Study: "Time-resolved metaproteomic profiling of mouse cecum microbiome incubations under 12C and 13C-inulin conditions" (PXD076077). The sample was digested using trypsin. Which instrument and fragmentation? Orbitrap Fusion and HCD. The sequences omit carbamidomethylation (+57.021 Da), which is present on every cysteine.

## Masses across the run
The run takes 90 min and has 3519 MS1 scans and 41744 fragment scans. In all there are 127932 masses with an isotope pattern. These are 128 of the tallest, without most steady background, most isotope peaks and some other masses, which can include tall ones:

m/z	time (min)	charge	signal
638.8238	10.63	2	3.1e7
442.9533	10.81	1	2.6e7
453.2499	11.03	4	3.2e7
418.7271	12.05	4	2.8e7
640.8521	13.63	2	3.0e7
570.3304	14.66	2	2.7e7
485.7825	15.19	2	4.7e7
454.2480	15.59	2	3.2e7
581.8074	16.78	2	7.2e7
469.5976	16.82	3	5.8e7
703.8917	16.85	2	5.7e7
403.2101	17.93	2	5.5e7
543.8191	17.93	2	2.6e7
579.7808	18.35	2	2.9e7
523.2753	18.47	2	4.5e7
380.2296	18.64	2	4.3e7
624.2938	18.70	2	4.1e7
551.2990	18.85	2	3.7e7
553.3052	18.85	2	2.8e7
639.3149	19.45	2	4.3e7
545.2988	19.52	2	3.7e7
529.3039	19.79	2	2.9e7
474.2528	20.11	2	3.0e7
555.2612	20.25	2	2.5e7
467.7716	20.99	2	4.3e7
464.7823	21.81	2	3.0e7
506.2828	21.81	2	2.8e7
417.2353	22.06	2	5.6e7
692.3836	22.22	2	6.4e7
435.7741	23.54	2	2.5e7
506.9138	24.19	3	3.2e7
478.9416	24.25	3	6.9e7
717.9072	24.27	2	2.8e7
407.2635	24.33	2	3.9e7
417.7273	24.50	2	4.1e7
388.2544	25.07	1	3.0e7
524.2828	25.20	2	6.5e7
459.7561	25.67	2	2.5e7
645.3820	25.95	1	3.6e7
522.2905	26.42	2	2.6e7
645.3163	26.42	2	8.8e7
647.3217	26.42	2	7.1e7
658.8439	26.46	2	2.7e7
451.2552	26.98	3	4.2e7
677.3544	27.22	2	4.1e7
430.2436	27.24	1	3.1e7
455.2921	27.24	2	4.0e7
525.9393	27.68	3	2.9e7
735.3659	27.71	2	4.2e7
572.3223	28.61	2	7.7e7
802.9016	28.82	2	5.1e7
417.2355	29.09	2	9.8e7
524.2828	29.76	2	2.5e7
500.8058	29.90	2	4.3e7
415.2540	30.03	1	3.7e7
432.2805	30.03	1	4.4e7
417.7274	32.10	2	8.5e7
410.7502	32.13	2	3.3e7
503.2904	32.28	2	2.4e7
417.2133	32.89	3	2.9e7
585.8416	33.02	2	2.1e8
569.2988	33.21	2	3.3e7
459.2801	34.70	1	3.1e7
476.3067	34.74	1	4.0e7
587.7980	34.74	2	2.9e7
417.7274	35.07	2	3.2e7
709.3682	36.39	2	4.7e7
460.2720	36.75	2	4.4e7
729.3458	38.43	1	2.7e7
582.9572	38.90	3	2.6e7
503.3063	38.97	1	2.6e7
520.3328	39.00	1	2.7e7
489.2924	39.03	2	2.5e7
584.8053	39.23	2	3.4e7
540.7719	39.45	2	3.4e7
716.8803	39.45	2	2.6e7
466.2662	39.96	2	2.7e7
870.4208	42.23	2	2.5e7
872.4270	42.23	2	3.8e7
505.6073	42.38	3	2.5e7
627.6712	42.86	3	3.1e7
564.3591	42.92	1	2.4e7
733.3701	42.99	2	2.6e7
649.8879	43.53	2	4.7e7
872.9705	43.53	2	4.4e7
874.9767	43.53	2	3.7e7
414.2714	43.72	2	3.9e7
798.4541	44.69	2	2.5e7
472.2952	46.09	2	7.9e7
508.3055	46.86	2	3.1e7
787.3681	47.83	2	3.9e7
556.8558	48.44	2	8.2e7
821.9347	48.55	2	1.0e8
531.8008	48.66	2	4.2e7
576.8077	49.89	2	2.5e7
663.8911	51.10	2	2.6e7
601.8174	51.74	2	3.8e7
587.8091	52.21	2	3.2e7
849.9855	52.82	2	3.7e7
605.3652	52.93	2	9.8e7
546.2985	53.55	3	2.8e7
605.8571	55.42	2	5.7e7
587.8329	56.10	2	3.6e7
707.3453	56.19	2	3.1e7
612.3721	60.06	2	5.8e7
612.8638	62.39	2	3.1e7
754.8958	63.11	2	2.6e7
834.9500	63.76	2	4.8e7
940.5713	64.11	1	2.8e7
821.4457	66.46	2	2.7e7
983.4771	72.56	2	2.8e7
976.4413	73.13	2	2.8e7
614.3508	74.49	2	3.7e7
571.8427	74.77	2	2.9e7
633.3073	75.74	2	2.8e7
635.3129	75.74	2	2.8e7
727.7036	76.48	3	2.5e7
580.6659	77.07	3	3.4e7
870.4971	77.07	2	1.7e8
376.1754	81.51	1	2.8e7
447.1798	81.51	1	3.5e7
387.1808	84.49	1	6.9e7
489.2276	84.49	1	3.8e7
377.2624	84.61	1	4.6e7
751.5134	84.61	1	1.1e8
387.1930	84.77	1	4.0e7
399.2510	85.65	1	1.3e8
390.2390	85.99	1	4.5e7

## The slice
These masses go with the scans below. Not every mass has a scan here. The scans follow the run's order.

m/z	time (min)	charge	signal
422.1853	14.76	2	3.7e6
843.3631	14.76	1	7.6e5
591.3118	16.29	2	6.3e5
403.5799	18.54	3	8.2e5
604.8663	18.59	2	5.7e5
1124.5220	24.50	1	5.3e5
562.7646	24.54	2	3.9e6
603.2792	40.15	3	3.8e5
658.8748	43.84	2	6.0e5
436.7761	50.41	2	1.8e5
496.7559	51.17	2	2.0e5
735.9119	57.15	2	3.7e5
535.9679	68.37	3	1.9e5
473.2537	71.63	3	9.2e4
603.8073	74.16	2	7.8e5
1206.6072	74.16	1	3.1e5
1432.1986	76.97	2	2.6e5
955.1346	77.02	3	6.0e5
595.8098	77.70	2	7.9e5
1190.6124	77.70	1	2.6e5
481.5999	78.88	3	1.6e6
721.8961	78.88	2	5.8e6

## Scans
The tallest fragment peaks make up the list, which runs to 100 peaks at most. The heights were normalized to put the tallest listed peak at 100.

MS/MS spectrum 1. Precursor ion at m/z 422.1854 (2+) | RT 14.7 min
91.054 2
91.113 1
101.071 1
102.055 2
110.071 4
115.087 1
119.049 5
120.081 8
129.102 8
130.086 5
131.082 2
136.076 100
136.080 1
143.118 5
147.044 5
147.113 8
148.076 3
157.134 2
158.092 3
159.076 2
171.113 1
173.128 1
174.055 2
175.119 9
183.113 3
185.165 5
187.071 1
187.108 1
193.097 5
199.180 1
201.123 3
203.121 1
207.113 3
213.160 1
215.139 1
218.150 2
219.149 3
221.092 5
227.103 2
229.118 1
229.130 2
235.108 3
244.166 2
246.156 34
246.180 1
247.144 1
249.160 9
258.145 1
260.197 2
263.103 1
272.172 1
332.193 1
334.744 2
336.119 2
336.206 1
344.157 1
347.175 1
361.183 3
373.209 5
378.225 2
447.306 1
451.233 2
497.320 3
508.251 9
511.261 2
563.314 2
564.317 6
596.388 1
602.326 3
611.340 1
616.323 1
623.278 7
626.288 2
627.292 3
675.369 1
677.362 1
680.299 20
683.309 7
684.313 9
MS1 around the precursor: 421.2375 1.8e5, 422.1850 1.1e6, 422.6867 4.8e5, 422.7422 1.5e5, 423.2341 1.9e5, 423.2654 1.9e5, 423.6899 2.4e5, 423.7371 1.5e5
Fragment ions: 120.081 is Imm-F | 136.076 is Imm-Y | 158.092 is y1-NH3 | 159.076 is internal DA-CO | 175.119 is y1 | 187.071 is internal DA | 193.097 is a2 | 221.092 is b2 | 229.130 is y2-NH3 | 235.108 is internal DF-CO | 246.156 is y2 | 263.103 is internal DF | 336.119 is b3 | 344.157 is y3-NH3 | 361.183 is y3 | 508.251 is y4 | 623.278 is y5 | 680.299 is y6
Proposed sequence: YGDFDAR
Conf.: 99%

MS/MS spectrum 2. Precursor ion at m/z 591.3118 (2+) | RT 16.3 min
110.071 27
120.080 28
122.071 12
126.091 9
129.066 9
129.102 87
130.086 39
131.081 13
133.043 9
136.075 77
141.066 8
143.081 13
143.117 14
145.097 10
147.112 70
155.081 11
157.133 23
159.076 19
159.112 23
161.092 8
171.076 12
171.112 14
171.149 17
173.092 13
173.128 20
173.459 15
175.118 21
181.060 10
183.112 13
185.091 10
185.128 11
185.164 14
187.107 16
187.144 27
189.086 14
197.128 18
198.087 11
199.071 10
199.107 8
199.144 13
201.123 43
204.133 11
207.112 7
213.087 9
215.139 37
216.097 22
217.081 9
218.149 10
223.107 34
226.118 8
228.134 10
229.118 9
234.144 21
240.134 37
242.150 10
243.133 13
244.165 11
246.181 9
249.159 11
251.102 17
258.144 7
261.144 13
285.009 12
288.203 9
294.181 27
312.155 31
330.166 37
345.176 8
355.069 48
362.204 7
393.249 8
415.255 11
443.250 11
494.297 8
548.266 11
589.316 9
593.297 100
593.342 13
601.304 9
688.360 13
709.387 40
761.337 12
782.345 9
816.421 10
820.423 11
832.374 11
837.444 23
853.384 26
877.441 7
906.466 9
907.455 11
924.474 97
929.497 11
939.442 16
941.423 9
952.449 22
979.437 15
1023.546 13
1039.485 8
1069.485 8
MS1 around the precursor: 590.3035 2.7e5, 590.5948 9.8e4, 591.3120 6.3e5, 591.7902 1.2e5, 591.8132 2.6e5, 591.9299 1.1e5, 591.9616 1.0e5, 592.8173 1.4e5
Fragment ions: 120.080 is Imm-F | 129.102 is y1-H2O | 130.086 is y1-NH3 | 131.081 is a2 | 141.066 is b2-H2O | 147.112 is y1 | 159.076 is b2 | 240.134 is b3-H2O | 258.144 is b3 | 294.181 is y2 | 345.176 is b4 | 393.249 is y3 | 494.297 is y4 | 709.387 is y6 | 820.423 is y7-NH3 | 837.444 is y7 | 906.466 is y8-H2O | 907.455 is y8-NH3 | 924.474 is y8 | 1023.546 is y9
Proposed sequence: ASVSQSQTVFK
Conf.: 99%

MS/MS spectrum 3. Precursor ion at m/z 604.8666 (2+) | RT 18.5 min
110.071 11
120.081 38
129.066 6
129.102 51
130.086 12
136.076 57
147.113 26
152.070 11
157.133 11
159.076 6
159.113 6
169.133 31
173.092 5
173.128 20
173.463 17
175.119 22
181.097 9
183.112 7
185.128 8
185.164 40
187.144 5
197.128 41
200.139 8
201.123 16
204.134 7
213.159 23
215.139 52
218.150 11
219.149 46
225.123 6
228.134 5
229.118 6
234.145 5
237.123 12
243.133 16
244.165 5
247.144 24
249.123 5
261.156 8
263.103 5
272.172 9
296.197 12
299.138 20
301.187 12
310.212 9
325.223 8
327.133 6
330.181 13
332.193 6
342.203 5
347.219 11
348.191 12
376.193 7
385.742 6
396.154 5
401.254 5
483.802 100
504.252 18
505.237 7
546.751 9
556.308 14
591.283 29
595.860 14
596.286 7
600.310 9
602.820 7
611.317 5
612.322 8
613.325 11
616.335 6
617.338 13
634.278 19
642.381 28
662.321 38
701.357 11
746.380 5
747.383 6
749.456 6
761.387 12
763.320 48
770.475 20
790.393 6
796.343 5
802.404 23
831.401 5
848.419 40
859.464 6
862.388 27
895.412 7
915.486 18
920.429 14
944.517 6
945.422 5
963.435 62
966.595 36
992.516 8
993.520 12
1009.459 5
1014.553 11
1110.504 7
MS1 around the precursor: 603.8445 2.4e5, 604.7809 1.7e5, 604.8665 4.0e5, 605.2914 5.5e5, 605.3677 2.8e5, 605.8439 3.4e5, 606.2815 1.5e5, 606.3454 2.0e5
Fragment ions: 129.102 is y1-H2O | 130.086 is y1-NH3 | 147.113 is y1 | 200.139 is y2-H2O | 201.123 is y2-NH3 | 215.139 is a2 | 218.150 is y2 | 225.123 is b2-H2O | 243.133 is b2 | 310.212 is internal IPV | 325.223 is internal PVK | 385.742 is y7++ | 483.802 is y9++ | 595.860 is prec-H2O++ | 642.381 is y6 | 770.475 is y7 | 966.595 is y9
Proposed sequence: EIPVKPEVVAK
Conf.: 95%
Looks chimeric with: VPVITTGAGNPGK, charge 2, m/z 605.84; its peaks: 197.128 is b2 | 204.134 is y2 | 296.197 is b3 | 301.187 is y3 | 600.310 is y7 | 701.357 is y8 | 802.404 is y9 | 915.486 is y10 | 1014.553 is y11

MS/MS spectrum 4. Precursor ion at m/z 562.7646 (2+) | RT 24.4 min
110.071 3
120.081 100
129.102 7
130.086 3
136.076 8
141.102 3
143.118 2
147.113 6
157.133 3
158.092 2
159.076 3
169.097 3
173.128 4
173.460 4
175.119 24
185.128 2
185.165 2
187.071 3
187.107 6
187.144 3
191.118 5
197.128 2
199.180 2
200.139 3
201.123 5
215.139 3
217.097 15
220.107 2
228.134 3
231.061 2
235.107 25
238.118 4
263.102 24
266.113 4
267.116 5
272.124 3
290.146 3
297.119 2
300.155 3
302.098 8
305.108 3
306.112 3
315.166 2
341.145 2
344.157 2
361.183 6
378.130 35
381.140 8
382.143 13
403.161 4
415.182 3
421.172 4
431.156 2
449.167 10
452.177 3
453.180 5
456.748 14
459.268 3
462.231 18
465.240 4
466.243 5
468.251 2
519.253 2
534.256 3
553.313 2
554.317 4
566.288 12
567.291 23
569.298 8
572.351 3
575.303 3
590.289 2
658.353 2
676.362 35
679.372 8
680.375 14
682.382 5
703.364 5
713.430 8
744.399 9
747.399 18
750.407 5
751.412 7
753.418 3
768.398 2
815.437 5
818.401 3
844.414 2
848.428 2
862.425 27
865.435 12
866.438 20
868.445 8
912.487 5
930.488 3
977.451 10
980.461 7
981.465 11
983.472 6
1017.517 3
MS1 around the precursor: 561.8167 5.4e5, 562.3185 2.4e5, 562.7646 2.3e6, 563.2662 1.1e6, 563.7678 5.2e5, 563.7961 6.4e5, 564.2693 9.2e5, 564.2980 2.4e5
Fragment ions: 120.081 is Imm-F | 157.133 is internal AL-CO | 158.092 is y1-NH3 | 159.076 is internal DA-CO | 175.119 is y1 | 185.128 is internal AL | 187.071 is internal DA | 187.144 is internal LT-CO | 197.128 is internal LT-H2O | 215.139 is internal LT | 231.061 is internal DD | 235.107 is a2 | 263.102 is b2 | 290.146 is y2 | 300.155 is internal DAL | 302.098 is internal DDA | 344.157 is y3-NH3 | 361.183 is y3 | 378.130 is b3 | 415.182 is internal DDAL | 421.172 is a4 | 431.156 is b4-H2O | 449.167 is b4 | 462.231 is y4 | 658.353 is y6-H2O | 676.362 is y6 | 747.399 is y7 | 844.414 is y8-H2O | 862.425 is y8 | 977.451 is y9
Proposed sequence: FDDALTTADR
Conf.: 99%

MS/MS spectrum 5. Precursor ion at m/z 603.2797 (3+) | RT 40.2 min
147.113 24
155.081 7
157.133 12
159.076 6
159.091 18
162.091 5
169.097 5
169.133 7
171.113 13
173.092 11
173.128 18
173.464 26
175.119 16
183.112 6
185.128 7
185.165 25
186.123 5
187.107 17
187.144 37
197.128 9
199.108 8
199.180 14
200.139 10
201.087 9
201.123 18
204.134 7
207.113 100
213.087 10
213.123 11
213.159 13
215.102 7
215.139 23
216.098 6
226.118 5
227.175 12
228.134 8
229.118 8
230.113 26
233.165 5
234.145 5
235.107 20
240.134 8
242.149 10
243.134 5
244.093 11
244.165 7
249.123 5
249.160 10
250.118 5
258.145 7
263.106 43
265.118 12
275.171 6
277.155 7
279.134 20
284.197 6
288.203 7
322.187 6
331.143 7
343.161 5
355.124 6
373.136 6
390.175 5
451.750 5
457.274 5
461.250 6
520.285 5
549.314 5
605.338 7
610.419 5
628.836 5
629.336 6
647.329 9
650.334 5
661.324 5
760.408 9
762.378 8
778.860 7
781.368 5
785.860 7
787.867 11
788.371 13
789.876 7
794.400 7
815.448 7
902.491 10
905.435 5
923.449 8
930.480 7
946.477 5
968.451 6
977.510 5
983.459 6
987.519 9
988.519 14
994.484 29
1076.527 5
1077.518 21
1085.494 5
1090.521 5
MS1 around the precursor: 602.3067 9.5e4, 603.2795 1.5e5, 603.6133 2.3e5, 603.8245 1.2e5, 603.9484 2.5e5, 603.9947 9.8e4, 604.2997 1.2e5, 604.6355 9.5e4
Fragment ions: 147.113 is y1 | 159.091 is Imm-W | 207.113 is a2 | 235.107 is b2 | 258.145 is y2-NH3 | 275.171 is y2 | 461.250 is y3 | 661.324 is y5 | 762.378 is y6 | 785.860 is y13++ | 1085.494 is y9
Proposed sequence: SFEENLADHTAEWQK selected as M+3
Conf.: 85%
Next best: none of these (prob. 15%)

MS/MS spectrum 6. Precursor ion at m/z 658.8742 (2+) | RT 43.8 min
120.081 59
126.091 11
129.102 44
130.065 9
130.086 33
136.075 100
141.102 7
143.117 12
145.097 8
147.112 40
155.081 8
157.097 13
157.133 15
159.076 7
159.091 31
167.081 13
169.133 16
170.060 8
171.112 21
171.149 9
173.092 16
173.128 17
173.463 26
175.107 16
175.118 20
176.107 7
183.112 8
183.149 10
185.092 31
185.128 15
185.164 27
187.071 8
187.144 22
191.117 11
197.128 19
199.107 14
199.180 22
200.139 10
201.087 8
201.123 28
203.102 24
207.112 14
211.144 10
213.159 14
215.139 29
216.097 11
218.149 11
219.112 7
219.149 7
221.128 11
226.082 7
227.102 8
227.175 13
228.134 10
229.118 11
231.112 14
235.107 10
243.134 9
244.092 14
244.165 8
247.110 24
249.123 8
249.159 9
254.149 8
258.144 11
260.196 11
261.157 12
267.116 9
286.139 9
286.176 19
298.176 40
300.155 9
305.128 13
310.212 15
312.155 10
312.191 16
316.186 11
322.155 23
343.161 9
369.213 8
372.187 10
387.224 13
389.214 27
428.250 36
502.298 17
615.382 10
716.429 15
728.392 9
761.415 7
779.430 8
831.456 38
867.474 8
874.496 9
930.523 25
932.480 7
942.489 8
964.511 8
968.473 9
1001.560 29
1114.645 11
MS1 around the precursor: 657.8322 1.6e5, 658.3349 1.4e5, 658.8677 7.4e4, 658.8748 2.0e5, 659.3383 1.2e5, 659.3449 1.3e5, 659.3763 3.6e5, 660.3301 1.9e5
Fragment ions: 129.102 is y1-H2O | 130.086 is y1-NH3 | 147.112 is y1 | 175.107 is a2 | 185.092 is b2-H2O | 203.102 is b2 | 258.144 is y2-NH3 | 372.187 is y3-NH3 | 389.214 is y3 | 502.298 is y4 | 615.382 is y5 | 716.429 is y6 | 831.456 is y7 | 1114.645 is y10
Proposed sequence: TTVAIDTILNQK
Conf.: 99%

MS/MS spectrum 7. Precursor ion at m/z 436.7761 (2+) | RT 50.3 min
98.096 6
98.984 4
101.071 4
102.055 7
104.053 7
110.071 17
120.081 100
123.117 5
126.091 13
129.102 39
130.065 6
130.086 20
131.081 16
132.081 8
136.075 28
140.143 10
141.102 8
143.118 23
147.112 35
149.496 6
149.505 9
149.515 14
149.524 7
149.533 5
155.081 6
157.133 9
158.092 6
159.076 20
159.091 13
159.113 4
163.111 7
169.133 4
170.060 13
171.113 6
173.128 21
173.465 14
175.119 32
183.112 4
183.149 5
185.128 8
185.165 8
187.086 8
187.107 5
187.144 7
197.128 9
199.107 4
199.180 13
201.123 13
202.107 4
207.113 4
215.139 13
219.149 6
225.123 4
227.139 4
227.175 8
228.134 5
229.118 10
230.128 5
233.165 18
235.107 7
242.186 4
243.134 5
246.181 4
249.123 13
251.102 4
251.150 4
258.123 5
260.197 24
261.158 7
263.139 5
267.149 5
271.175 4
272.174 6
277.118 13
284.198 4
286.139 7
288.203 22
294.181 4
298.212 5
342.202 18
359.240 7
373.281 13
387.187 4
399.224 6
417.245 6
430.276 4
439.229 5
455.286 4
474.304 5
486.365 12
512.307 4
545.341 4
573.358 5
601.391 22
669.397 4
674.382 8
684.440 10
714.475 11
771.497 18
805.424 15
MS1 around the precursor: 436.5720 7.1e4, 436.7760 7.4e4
Fragment ions: 129.102 is y1-H2O | 130.086 is y1-NH3 | 131.081 is a2 | 147.112 is y1 | 159.076 is b2 | 242.186 is y2-H2O | 260.197 is y2 | 373.281 is y3 | 387.187 is b4 | 486.365 is y4 | 601.391 is y5 | 714.475 is y6 | 771.497 is y7
Proposed sequence: TGLDILLK
Conf.: 99%

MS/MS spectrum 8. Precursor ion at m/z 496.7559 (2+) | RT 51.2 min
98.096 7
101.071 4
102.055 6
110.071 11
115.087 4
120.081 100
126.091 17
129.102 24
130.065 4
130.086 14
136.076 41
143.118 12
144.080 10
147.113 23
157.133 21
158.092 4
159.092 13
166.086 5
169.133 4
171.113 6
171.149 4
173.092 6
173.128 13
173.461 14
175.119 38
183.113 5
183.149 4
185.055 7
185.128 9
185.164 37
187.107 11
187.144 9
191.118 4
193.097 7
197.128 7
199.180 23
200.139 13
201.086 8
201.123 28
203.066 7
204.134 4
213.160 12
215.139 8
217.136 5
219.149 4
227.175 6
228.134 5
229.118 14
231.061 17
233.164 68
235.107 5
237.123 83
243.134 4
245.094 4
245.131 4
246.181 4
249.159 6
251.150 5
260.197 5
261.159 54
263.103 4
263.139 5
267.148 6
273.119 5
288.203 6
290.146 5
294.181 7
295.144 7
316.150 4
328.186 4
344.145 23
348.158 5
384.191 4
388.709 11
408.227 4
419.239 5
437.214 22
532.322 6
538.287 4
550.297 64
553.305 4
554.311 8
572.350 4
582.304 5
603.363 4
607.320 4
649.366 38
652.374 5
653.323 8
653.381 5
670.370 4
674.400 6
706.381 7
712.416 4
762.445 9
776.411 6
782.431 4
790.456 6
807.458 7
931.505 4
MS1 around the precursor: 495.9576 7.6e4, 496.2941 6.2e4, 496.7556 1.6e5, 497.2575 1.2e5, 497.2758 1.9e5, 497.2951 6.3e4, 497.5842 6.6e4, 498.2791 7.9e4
Fragment ions: 120.081 is Imm-F | 158.092 is y1-NH3 | 175.119 is y1 | 203.066 is a2 | 231.061 is b2 | 273.119 is y2-NH3 | 290.146 is y2 | 316.150 is a3 | 328.186 is internal DLV | 344.145 is b3 | 437.214 is y3 | 538.287 is b5-H2O | 550.297 is y4 | 649.366 is y5 | 762.445 is y6
Proposed sequence: DDLVLFDR
Conf.: 99%

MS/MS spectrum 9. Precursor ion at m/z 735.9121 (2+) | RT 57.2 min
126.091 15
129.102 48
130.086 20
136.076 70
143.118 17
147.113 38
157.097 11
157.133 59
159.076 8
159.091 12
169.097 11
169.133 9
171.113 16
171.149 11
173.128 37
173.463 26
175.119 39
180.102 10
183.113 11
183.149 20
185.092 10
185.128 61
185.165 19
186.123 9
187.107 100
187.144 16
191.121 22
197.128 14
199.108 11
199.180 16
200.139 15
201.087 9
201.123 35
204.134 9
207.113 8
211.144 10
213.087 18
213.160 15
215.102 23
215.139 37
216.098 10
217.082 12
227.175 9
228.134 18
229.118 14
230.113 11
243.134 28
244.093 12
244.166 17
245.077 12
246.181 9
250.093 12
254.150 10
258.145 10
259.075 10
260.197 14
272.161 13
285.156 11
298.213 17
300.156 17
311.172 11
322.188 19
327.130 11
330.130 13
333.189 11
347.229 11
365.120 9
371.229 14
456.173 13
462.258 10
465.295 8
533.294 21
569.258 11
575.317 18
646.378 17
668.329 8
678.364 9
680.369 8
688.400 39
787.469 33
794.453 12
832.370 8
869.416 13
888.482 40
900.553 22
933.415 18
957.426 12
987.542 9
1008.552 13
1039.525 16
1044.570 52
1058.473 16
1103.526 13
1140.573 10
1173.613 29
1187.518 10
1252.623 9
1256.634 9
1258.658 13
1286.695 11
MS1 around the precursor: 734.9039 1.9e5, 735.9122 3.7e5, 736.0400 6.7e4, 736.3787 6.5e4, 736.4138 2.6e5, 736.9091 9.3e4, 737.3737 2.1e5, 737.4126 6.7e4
Fragment ions: 129.102 is y1-H2O | 130.086 is y1-NH3 | 147.113 is y1 | 157.133 is a2 | 185.128 is b2 | 246.181 is y2 | 298.213 is b3 | 300.156 is internal LEG | 347.229 is y3 | 462.258 is y4 | 533.294 is y5 | 646.378 is y6 | 680.369 is b7-NH3 | 888.482 is y8 | 987.542 is y9 | 1044.570 is y10 | 1173.613 is y11 | 1286.695 is y12
Proposed sequence: ALLEGVNQLADTVK
Conf.: 99%

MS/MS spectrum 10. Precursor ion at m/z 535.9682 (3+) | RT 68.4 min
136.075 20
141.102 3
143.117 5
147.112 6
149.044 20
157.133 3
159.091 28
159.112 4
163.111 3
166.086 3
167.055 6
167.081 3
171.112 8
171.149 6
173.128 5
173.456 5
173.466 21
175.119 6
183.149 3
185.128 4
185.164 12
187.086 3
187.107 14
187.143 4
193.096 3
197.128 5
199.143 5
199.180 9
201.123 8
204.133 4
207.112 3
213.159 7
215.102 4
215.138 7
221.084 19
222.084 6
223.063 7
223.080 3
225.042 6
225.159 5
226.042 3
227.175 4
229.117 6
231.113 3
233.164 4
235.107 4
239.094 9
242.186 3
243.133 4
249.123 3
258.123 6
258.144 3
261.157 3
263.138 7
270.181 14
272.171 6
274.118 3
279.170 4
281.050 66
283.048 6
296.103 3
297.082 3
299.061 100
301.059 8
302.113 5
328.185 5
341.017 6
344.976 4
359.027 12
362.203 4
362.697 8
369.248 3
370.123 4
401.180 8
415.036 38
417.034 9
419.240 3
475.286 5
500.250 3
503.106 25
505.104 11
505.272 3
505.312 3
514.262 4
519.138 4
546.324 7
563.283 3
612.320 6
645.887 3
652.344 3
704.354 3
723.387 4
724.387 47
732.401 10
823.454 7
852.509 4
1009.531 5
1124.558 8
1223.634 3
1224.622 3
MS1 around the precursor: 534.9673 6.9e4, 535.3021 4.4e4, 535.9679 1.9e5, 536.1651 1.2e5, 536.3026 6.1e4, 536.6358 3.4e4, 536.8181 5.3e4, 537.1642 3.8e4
Fragment ions: 143.117 is a2 | 159.091 is Imm-W | 171.112 is b2 | 175.119 is y1 | 242.186 is a3 | 270.181 is b3 | 272.171 is y2 | 362.697 is y6++ | 419.240 is y3 | 505.272 is y8++ | 612.320 is y10++ | 724.387 is y6 | 823.454 is y7 | 1009.531 is y8 | 1124.558 is y9 | 1223.634 is y10
Proposed sequence: IGVIVDWVPAHFPR
Conf.: 99%

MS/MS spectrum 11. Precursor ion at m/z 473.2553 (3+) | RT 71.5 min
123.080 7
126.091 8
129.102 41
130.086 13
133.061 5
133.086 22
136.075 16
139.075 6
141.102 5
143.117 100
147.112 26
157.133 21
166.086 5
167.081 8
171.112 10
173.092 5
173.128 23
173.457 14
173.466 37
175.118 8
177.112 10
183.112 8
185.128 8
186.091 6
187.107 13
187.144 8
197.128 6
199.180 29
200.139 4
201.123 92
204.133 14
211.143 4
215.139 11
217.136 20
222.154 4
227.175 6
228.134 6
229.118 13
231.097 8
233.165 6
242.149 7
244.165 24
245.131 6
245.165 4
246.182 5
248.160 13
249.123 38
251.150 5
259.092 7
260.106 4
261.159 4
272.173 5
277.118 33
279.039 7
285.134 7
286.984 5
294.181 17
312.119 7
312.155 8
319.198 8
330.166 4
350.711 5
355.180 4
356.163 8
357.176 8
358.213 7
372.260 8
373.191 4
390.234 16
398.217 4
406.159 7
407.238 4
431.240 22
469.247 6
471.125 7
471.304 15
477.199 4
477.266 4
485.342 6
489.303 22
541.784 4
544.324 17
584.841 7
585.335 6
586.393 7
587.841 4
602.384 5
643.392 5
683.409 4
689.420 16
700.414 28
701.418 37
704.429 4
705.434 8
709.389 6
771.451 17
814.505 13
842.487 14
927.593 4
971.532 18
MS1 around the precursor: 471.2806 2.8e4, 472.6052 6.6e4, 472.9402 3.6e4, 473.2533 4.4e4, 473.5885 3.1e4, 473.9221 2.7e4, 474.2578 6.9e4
Fragment ions: 129.102 is y1-H2O | 130.086 is y1-NH3 | 143.117 is a2 | 147.112 is y1 | 171.112 is b2 | 228.134 is internal AGV | 294.181 is y2 | 350.711 is y6++ | 398.217 is internal LHF | 406.159 is internal FEE | 407.238 is internal GVLH | 431.240 is y3 | 477.199 is internal FEEA | 477.266 is y9-H2O++ | 541.784 is y10-H2O++ | 544.324 is y4 | 643.392 is y5 | 700.414 is y6 | 771.451 is y7 | 842.487 is y8 | 971.532 is y9
Proposed sequence: GIFEEAAGVLHFK
Conf.: 99%
Looks chimeric with: DLQMLIDTLKPK, charge 3, m/z 472.27; its peaks: 229.118 is b2 | 244.165 is y2 | 357.176 is b3 | 372.260 is y3 | 485.342 is y4 | 586.393 is y5 | 701.418 is y6 | 814.505 is y7 | 927.593 is y8

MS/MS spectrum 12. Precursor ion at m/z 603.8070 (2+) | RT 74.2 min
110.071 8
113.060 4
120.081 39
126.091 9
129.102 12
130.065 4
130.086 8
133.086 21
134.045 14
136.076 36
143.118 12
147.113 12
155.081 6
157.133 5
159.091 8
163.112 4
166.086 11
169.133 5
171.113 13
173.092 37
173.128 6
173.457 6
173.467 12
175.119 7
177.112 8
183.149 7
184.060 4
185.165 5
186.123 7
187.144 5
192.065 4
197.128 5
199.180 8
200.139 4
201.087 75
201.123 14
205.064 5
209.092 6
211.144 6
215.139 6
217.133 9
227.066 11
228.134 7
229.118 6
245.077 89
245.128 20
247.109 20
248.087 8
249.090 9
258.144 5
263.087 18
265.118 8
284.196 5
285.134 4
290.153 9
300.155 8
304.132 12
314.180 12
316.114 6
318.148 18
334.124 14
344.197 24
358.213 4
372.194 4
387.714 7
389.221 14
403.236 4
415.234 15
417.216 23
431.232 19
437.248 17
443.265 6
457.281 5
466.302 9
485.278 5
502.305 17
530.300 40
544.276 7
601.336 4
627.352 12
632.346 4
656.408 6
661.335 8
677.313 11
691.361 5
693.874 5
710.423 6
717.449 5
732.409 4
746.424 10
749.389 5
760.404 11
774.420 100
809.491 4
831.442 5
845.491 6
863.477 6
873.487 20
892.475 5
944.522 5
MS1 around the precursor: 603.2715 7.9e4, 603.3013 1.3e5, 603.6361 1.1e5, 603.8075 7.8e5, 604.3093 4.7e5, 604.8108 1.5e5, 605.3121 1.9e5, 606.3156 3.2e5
Fragment ions: 120.081 is Imm-F | 134.045 is y1 | 245.077 is y2-H2O | 247.109 is b2 | 263.087 is y2 | 284.196 is internal GLL | 300.155 is internal VAE | 304.132 is b3 | 316.114 is y3-H2O | 318.148 is internal M(+15.99)GL | 334.124 is y3 | 344.197 is internal PFV | 358.213 is internal LPF | 389.221 is a4 | 415.234 is internal PFVA | 417.216 is b4 | 431.232 is internal M(+15.99)GLL | 457.281 is internal LPFV | 466.302 is b5-CH4SO | 502.305 is a5 | 530.300 is b5 | 544.276 is internal PFVAE | 627.352 is b6 | 677.313 is y6 | 710.423 is b7-CH4SO | 746.424 is a7 | 774.420 is b7 | 809.491 is b8-CH4SO | 845.491 is a8 | 873.487 is b8 | 944.522 is b9
Proposed sequence: VM(+15.99)GLLPFVAED
Conf.: 99%

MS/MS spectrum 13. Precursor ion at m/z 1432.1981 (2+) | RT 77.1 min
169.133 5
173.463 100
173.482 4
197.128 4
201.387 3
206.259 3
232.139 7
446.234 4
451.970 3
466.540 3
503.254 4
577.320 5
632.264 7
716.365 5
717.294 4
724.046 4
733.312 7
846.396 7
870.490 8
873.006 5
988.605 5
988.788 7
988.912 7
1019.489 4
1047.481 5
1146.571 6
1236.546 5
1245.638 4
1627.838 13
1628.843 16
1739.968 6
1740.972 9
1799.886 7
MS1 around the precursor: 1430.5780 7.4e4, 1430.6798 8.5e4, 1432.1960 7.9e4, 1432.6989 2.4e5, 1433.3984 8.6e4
Fragment ions: 232.139 is y2 | 446.234 is y4 | 503.254 is y5 | 632.264 is internal PEYNQ | 716.365 is y8 | 733.312 is b6 | 846.396 is b7 | 1047.481 is b9-NH3 | 1146.571 is y12 | 1236.546 is b11 | 1245.638 is y13 | 1627.838 is y16 | 1628.843 is y16 isotope | 1799.886 is y18
Proposed sequence: TPEYNQIFAGDPVWVTESIGGVGVDGR
Conf.: 90%

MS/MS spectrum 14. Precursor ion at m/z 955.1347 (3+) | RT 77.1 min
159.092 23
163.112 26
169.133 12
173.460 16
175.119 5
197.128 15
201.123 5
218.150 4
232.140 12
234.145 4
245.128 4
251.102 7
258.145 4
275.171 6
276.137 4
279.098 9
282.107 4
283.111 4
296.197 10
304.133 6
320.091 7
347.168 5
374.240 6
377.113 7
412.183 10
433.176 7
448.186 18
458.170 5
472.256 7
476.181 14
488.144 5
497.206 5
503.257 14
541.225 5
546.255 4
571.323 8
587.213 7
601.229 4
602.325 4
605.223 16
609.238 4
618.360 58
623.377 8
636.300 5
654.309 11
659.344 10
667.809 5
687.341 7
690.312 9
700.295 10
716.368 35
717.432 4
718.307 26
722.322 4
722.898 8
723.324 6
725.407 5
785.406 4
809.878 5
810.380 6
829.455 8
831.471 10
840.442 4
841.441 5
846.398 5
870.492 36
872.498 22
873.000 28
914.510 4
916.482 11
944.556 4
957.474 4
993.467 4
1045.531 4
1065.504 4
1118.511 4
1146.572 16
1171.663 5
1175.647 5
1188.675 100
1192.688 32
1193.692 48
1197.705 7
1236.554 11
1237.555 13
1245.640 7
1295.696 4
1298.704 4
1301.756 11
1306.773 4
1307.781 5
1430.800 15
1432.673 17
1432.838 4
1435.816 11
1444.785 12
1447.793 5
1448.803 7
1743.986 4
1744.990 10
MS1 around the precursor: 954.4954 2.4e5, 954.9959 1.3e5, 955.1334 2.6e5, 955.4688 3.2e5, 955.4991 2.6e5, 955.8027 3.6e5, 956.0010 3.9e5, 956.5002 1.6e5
Same neutral mass as scan 13, in a different charge state and at about the same time. Recurring here: scan 13's b7, b11, y2, y5, y8, y12 and y13.
Fragment ions: 159.092 is Imm-W | 175.119 is y1 | 232.140 is y2 | 347.168 is y3 | 503.257 is y5 | 602.325 is y6 | 659.344 is y7 | 716.368 is y8 | 829.455 is y9 | 846.398 is b7 | 916.482 is y10 | 993.467 is b8 | 1045.531 is y11 | 1146.572 is y12 | 1236.554 is b11 | 1237.555 is b11 isotope | 1245.640 is y13 | 1432.673 is b13
Proposed sequence: TPEYNQIFAGDPVWVTESIGGVGVDGR
Conf.: 99%

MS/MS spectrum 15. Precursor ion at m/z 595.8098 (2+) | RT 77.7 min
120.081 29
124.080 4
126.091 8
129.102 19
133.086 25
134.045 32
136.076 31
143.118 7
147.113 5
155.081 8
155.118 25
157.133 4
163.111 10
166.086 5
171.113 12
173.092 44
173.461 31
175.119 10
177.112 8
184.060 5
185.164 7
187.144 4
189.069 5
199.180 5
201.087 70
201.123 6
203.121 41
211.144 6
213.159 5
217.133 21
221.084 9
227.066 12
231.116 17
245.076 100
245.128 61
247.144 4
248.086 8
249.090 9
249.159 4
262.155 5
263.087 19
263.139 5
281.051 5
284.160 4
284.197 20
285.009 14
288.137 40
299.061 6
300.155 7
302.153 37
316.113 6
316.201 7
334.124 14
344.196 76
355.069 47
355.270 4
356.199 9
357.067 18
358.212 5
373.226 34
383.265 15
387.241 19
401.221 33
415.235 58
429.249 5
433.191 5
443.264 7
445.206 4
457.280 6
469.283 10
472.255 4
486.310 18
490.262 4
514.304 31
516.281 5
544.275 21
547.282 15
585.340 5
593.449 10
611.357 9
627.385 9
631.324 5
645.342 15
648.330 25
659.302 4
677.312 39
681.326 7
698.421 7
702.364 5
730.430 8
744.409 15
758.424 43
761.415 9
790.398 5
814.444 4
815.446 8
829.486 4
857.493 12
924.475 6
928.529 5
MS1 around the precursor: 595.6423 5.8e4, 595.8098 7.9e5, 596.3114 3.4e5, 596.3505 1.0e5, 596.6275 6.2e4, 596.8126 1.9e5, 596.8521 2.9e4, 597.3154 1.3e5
Relative to scan 12, the neutral mass is about 15.99 Da lighter. Recurring here: that scan's y1, y2, y3 and y6. Shifted by that mass: that scan's b2 to 231.116, b3 to 288.137, b4 to 401.221, b5 to 514.304, b6 to 611.357.
Fragment ions: 120.081 is Imm-F | 134.045 is y1 | 203.121 is a2 | 231.116 is b2 | 245.076 is y2-H2O | 263.087 is y2 | 284.197 is internal GLL | 288.137 is b3 | 300.155 is internal VAE | 302.153 is internal MGL | 316.113 is y3-H2O | 334.124 is y3 | 344.196 is internal PFV | 358.212 is internal LPF | 373.226 is a4 | 401.221 is b4 | 415.235 is internal MGLL | 433.191 is y4 | 457.280 is internal LPFV | 486.310 is a5 | 514.304 is b5 | 544.275 is internal PFVAE | 611.357 is b6 | 659.302 is y6-H2O | 677.312 is y6 | 730.430 is a7 | 758.424 is b7 | 790.398 is y7 | 857.493 is b8 | 928.529 is b9
Proposed sequence: VMGLLPFVAED
Conf.: 99%

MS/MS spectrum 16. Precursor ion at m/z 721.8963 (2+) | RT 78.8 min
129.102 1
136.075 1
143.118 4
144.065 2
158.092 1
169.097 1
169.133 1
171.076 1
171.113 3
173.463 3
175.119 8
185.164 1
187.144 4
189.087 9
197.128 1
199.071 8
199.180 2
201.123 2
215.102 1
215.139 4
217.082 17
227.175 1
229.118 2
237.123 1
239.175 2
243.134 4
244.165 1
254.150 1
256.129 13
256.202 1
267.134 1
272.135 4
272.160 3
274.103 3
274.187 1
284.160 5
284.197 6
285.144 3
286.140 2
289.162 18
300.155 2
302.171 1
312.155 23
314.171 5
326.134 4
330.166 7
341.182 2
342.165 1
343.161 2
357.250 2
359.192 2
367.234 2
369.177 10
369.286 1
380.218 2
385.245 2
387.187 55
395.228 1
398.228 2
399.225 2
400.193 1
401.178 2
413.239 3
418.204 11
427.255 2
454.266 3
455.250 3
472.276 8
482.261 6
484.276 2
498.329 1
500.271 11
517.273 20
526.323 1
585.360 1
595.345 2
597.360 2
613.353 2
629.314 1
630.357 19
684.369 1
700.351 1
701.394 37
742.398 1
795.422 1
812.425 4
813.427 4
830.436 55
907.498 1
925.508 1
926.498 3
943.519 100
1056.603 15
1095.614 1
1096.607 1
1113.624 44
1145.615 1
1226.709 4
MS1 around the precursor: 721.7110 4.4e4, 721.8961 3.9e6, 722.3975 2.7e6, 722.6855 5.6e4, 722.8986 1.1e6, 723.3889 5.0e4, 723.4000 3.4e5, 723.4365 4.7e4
Fragment ions: 143.118 is internal LG-CO | 158.092 is y1-NH3 | 171.113 is internal LG | 175.119 is y1 | 187.144 is internal TL-CO | 189.087 is a2 | 197.128 is internal TL-H2O | 199.071 is b2-H2O | 199.180 is internal IL-CO | 201.123 is internal VE-CO | 215.139 is internal TL | 217.082 is b2 | 227.175 is internal IL | 229.118 is internal VE | 243.134 is internal LE | 254.150 is internal TLG-H2O | 272.135 is y2-NH3 | 272.160 is internal TLG | 284.197 is internal LGI | 289.162 is y2 | 302.171 is a3 | 312.155 is b3-H2O | 314.171 is internal LEA | 330.166 is b3 | 343.161 is internal VEN | 359.192 is a4 | 369.177 is b4-H2O | 385.245 is internal TLGI | 387.187 is b4 | 400.193 is y3-H2O | 401.178 is y3-NH3 | 413.239 is internal GILE | 418.204 is y3 | 427.255 is internal ILEA | 472.276 is a5 | 482.261 is b5-H2O | 500.271 is b5 | 517.273 is y4 | 585.360 is a6 | 595.345 is b6-H2O | 613.353 is b6 | 630.357 is y5 | 684.369 is y6-NH3 | 701.394 is y6 | 742.398 is b7 | 795.422 is b8-H2O | 812.425 is y7-H2O | 813.427 is b8 | 830.436 is y7 | 925.508 is y8-H2O | 926.498 is y8-NH3 | 943.519 is y8 | 1056.603 is y9 | 1095.614 is y10-H2O | 1096.607 is y10-NH3 | 1113.624 is y10 | 1226.709 is y11
Proposed sequence: DTLGILEAIVENR
Conf.: 99%

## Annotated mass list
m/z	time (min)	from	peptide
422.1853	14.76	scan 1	YGDFDAR
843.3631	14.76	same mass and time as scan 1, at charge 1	YGDFDAR
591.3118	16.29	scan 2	ASVSQSQTVFK
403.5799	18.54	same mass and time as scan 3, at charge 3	EIPVKPEVVAK
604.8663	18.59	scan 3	EIPVKPEVVAK
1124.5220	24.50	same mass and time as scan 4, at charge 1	FDDALTTADR
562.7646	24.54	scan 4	FDDALTTADR
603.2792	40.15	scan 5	SFEENLADHTAEWQK selected as M+3
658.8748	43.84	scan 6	TTVAIDTILNQK
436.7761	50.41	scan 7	TGLDILLK
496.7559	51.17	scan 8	DDLVLFDR
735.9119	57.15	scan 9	ALLEGVNQLADTVK
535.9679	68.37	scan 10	IGVIVDWVPAHFPR
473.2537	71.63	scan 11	GIFEEAAGVLHFK
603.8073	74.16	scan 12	VM(+15.99)GLLPFVAED
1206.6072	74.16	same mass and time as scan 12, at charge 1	VM(+15.99)GLLPFVAED
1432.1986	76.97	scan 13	TPEYNQIFAGDPVWVTESIGGVGVDGR
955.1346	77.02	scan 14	TPEYNQIFAGDPVWVTESIGGVGVDGR
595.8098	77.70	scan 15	VMGLLPFVAED
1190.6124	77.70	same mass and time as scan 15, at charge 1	VMGLLPFVAED
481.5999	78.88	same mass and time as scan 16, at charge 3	DTLGILEAIVENR
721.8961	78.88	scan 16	DTLGILEAIVENR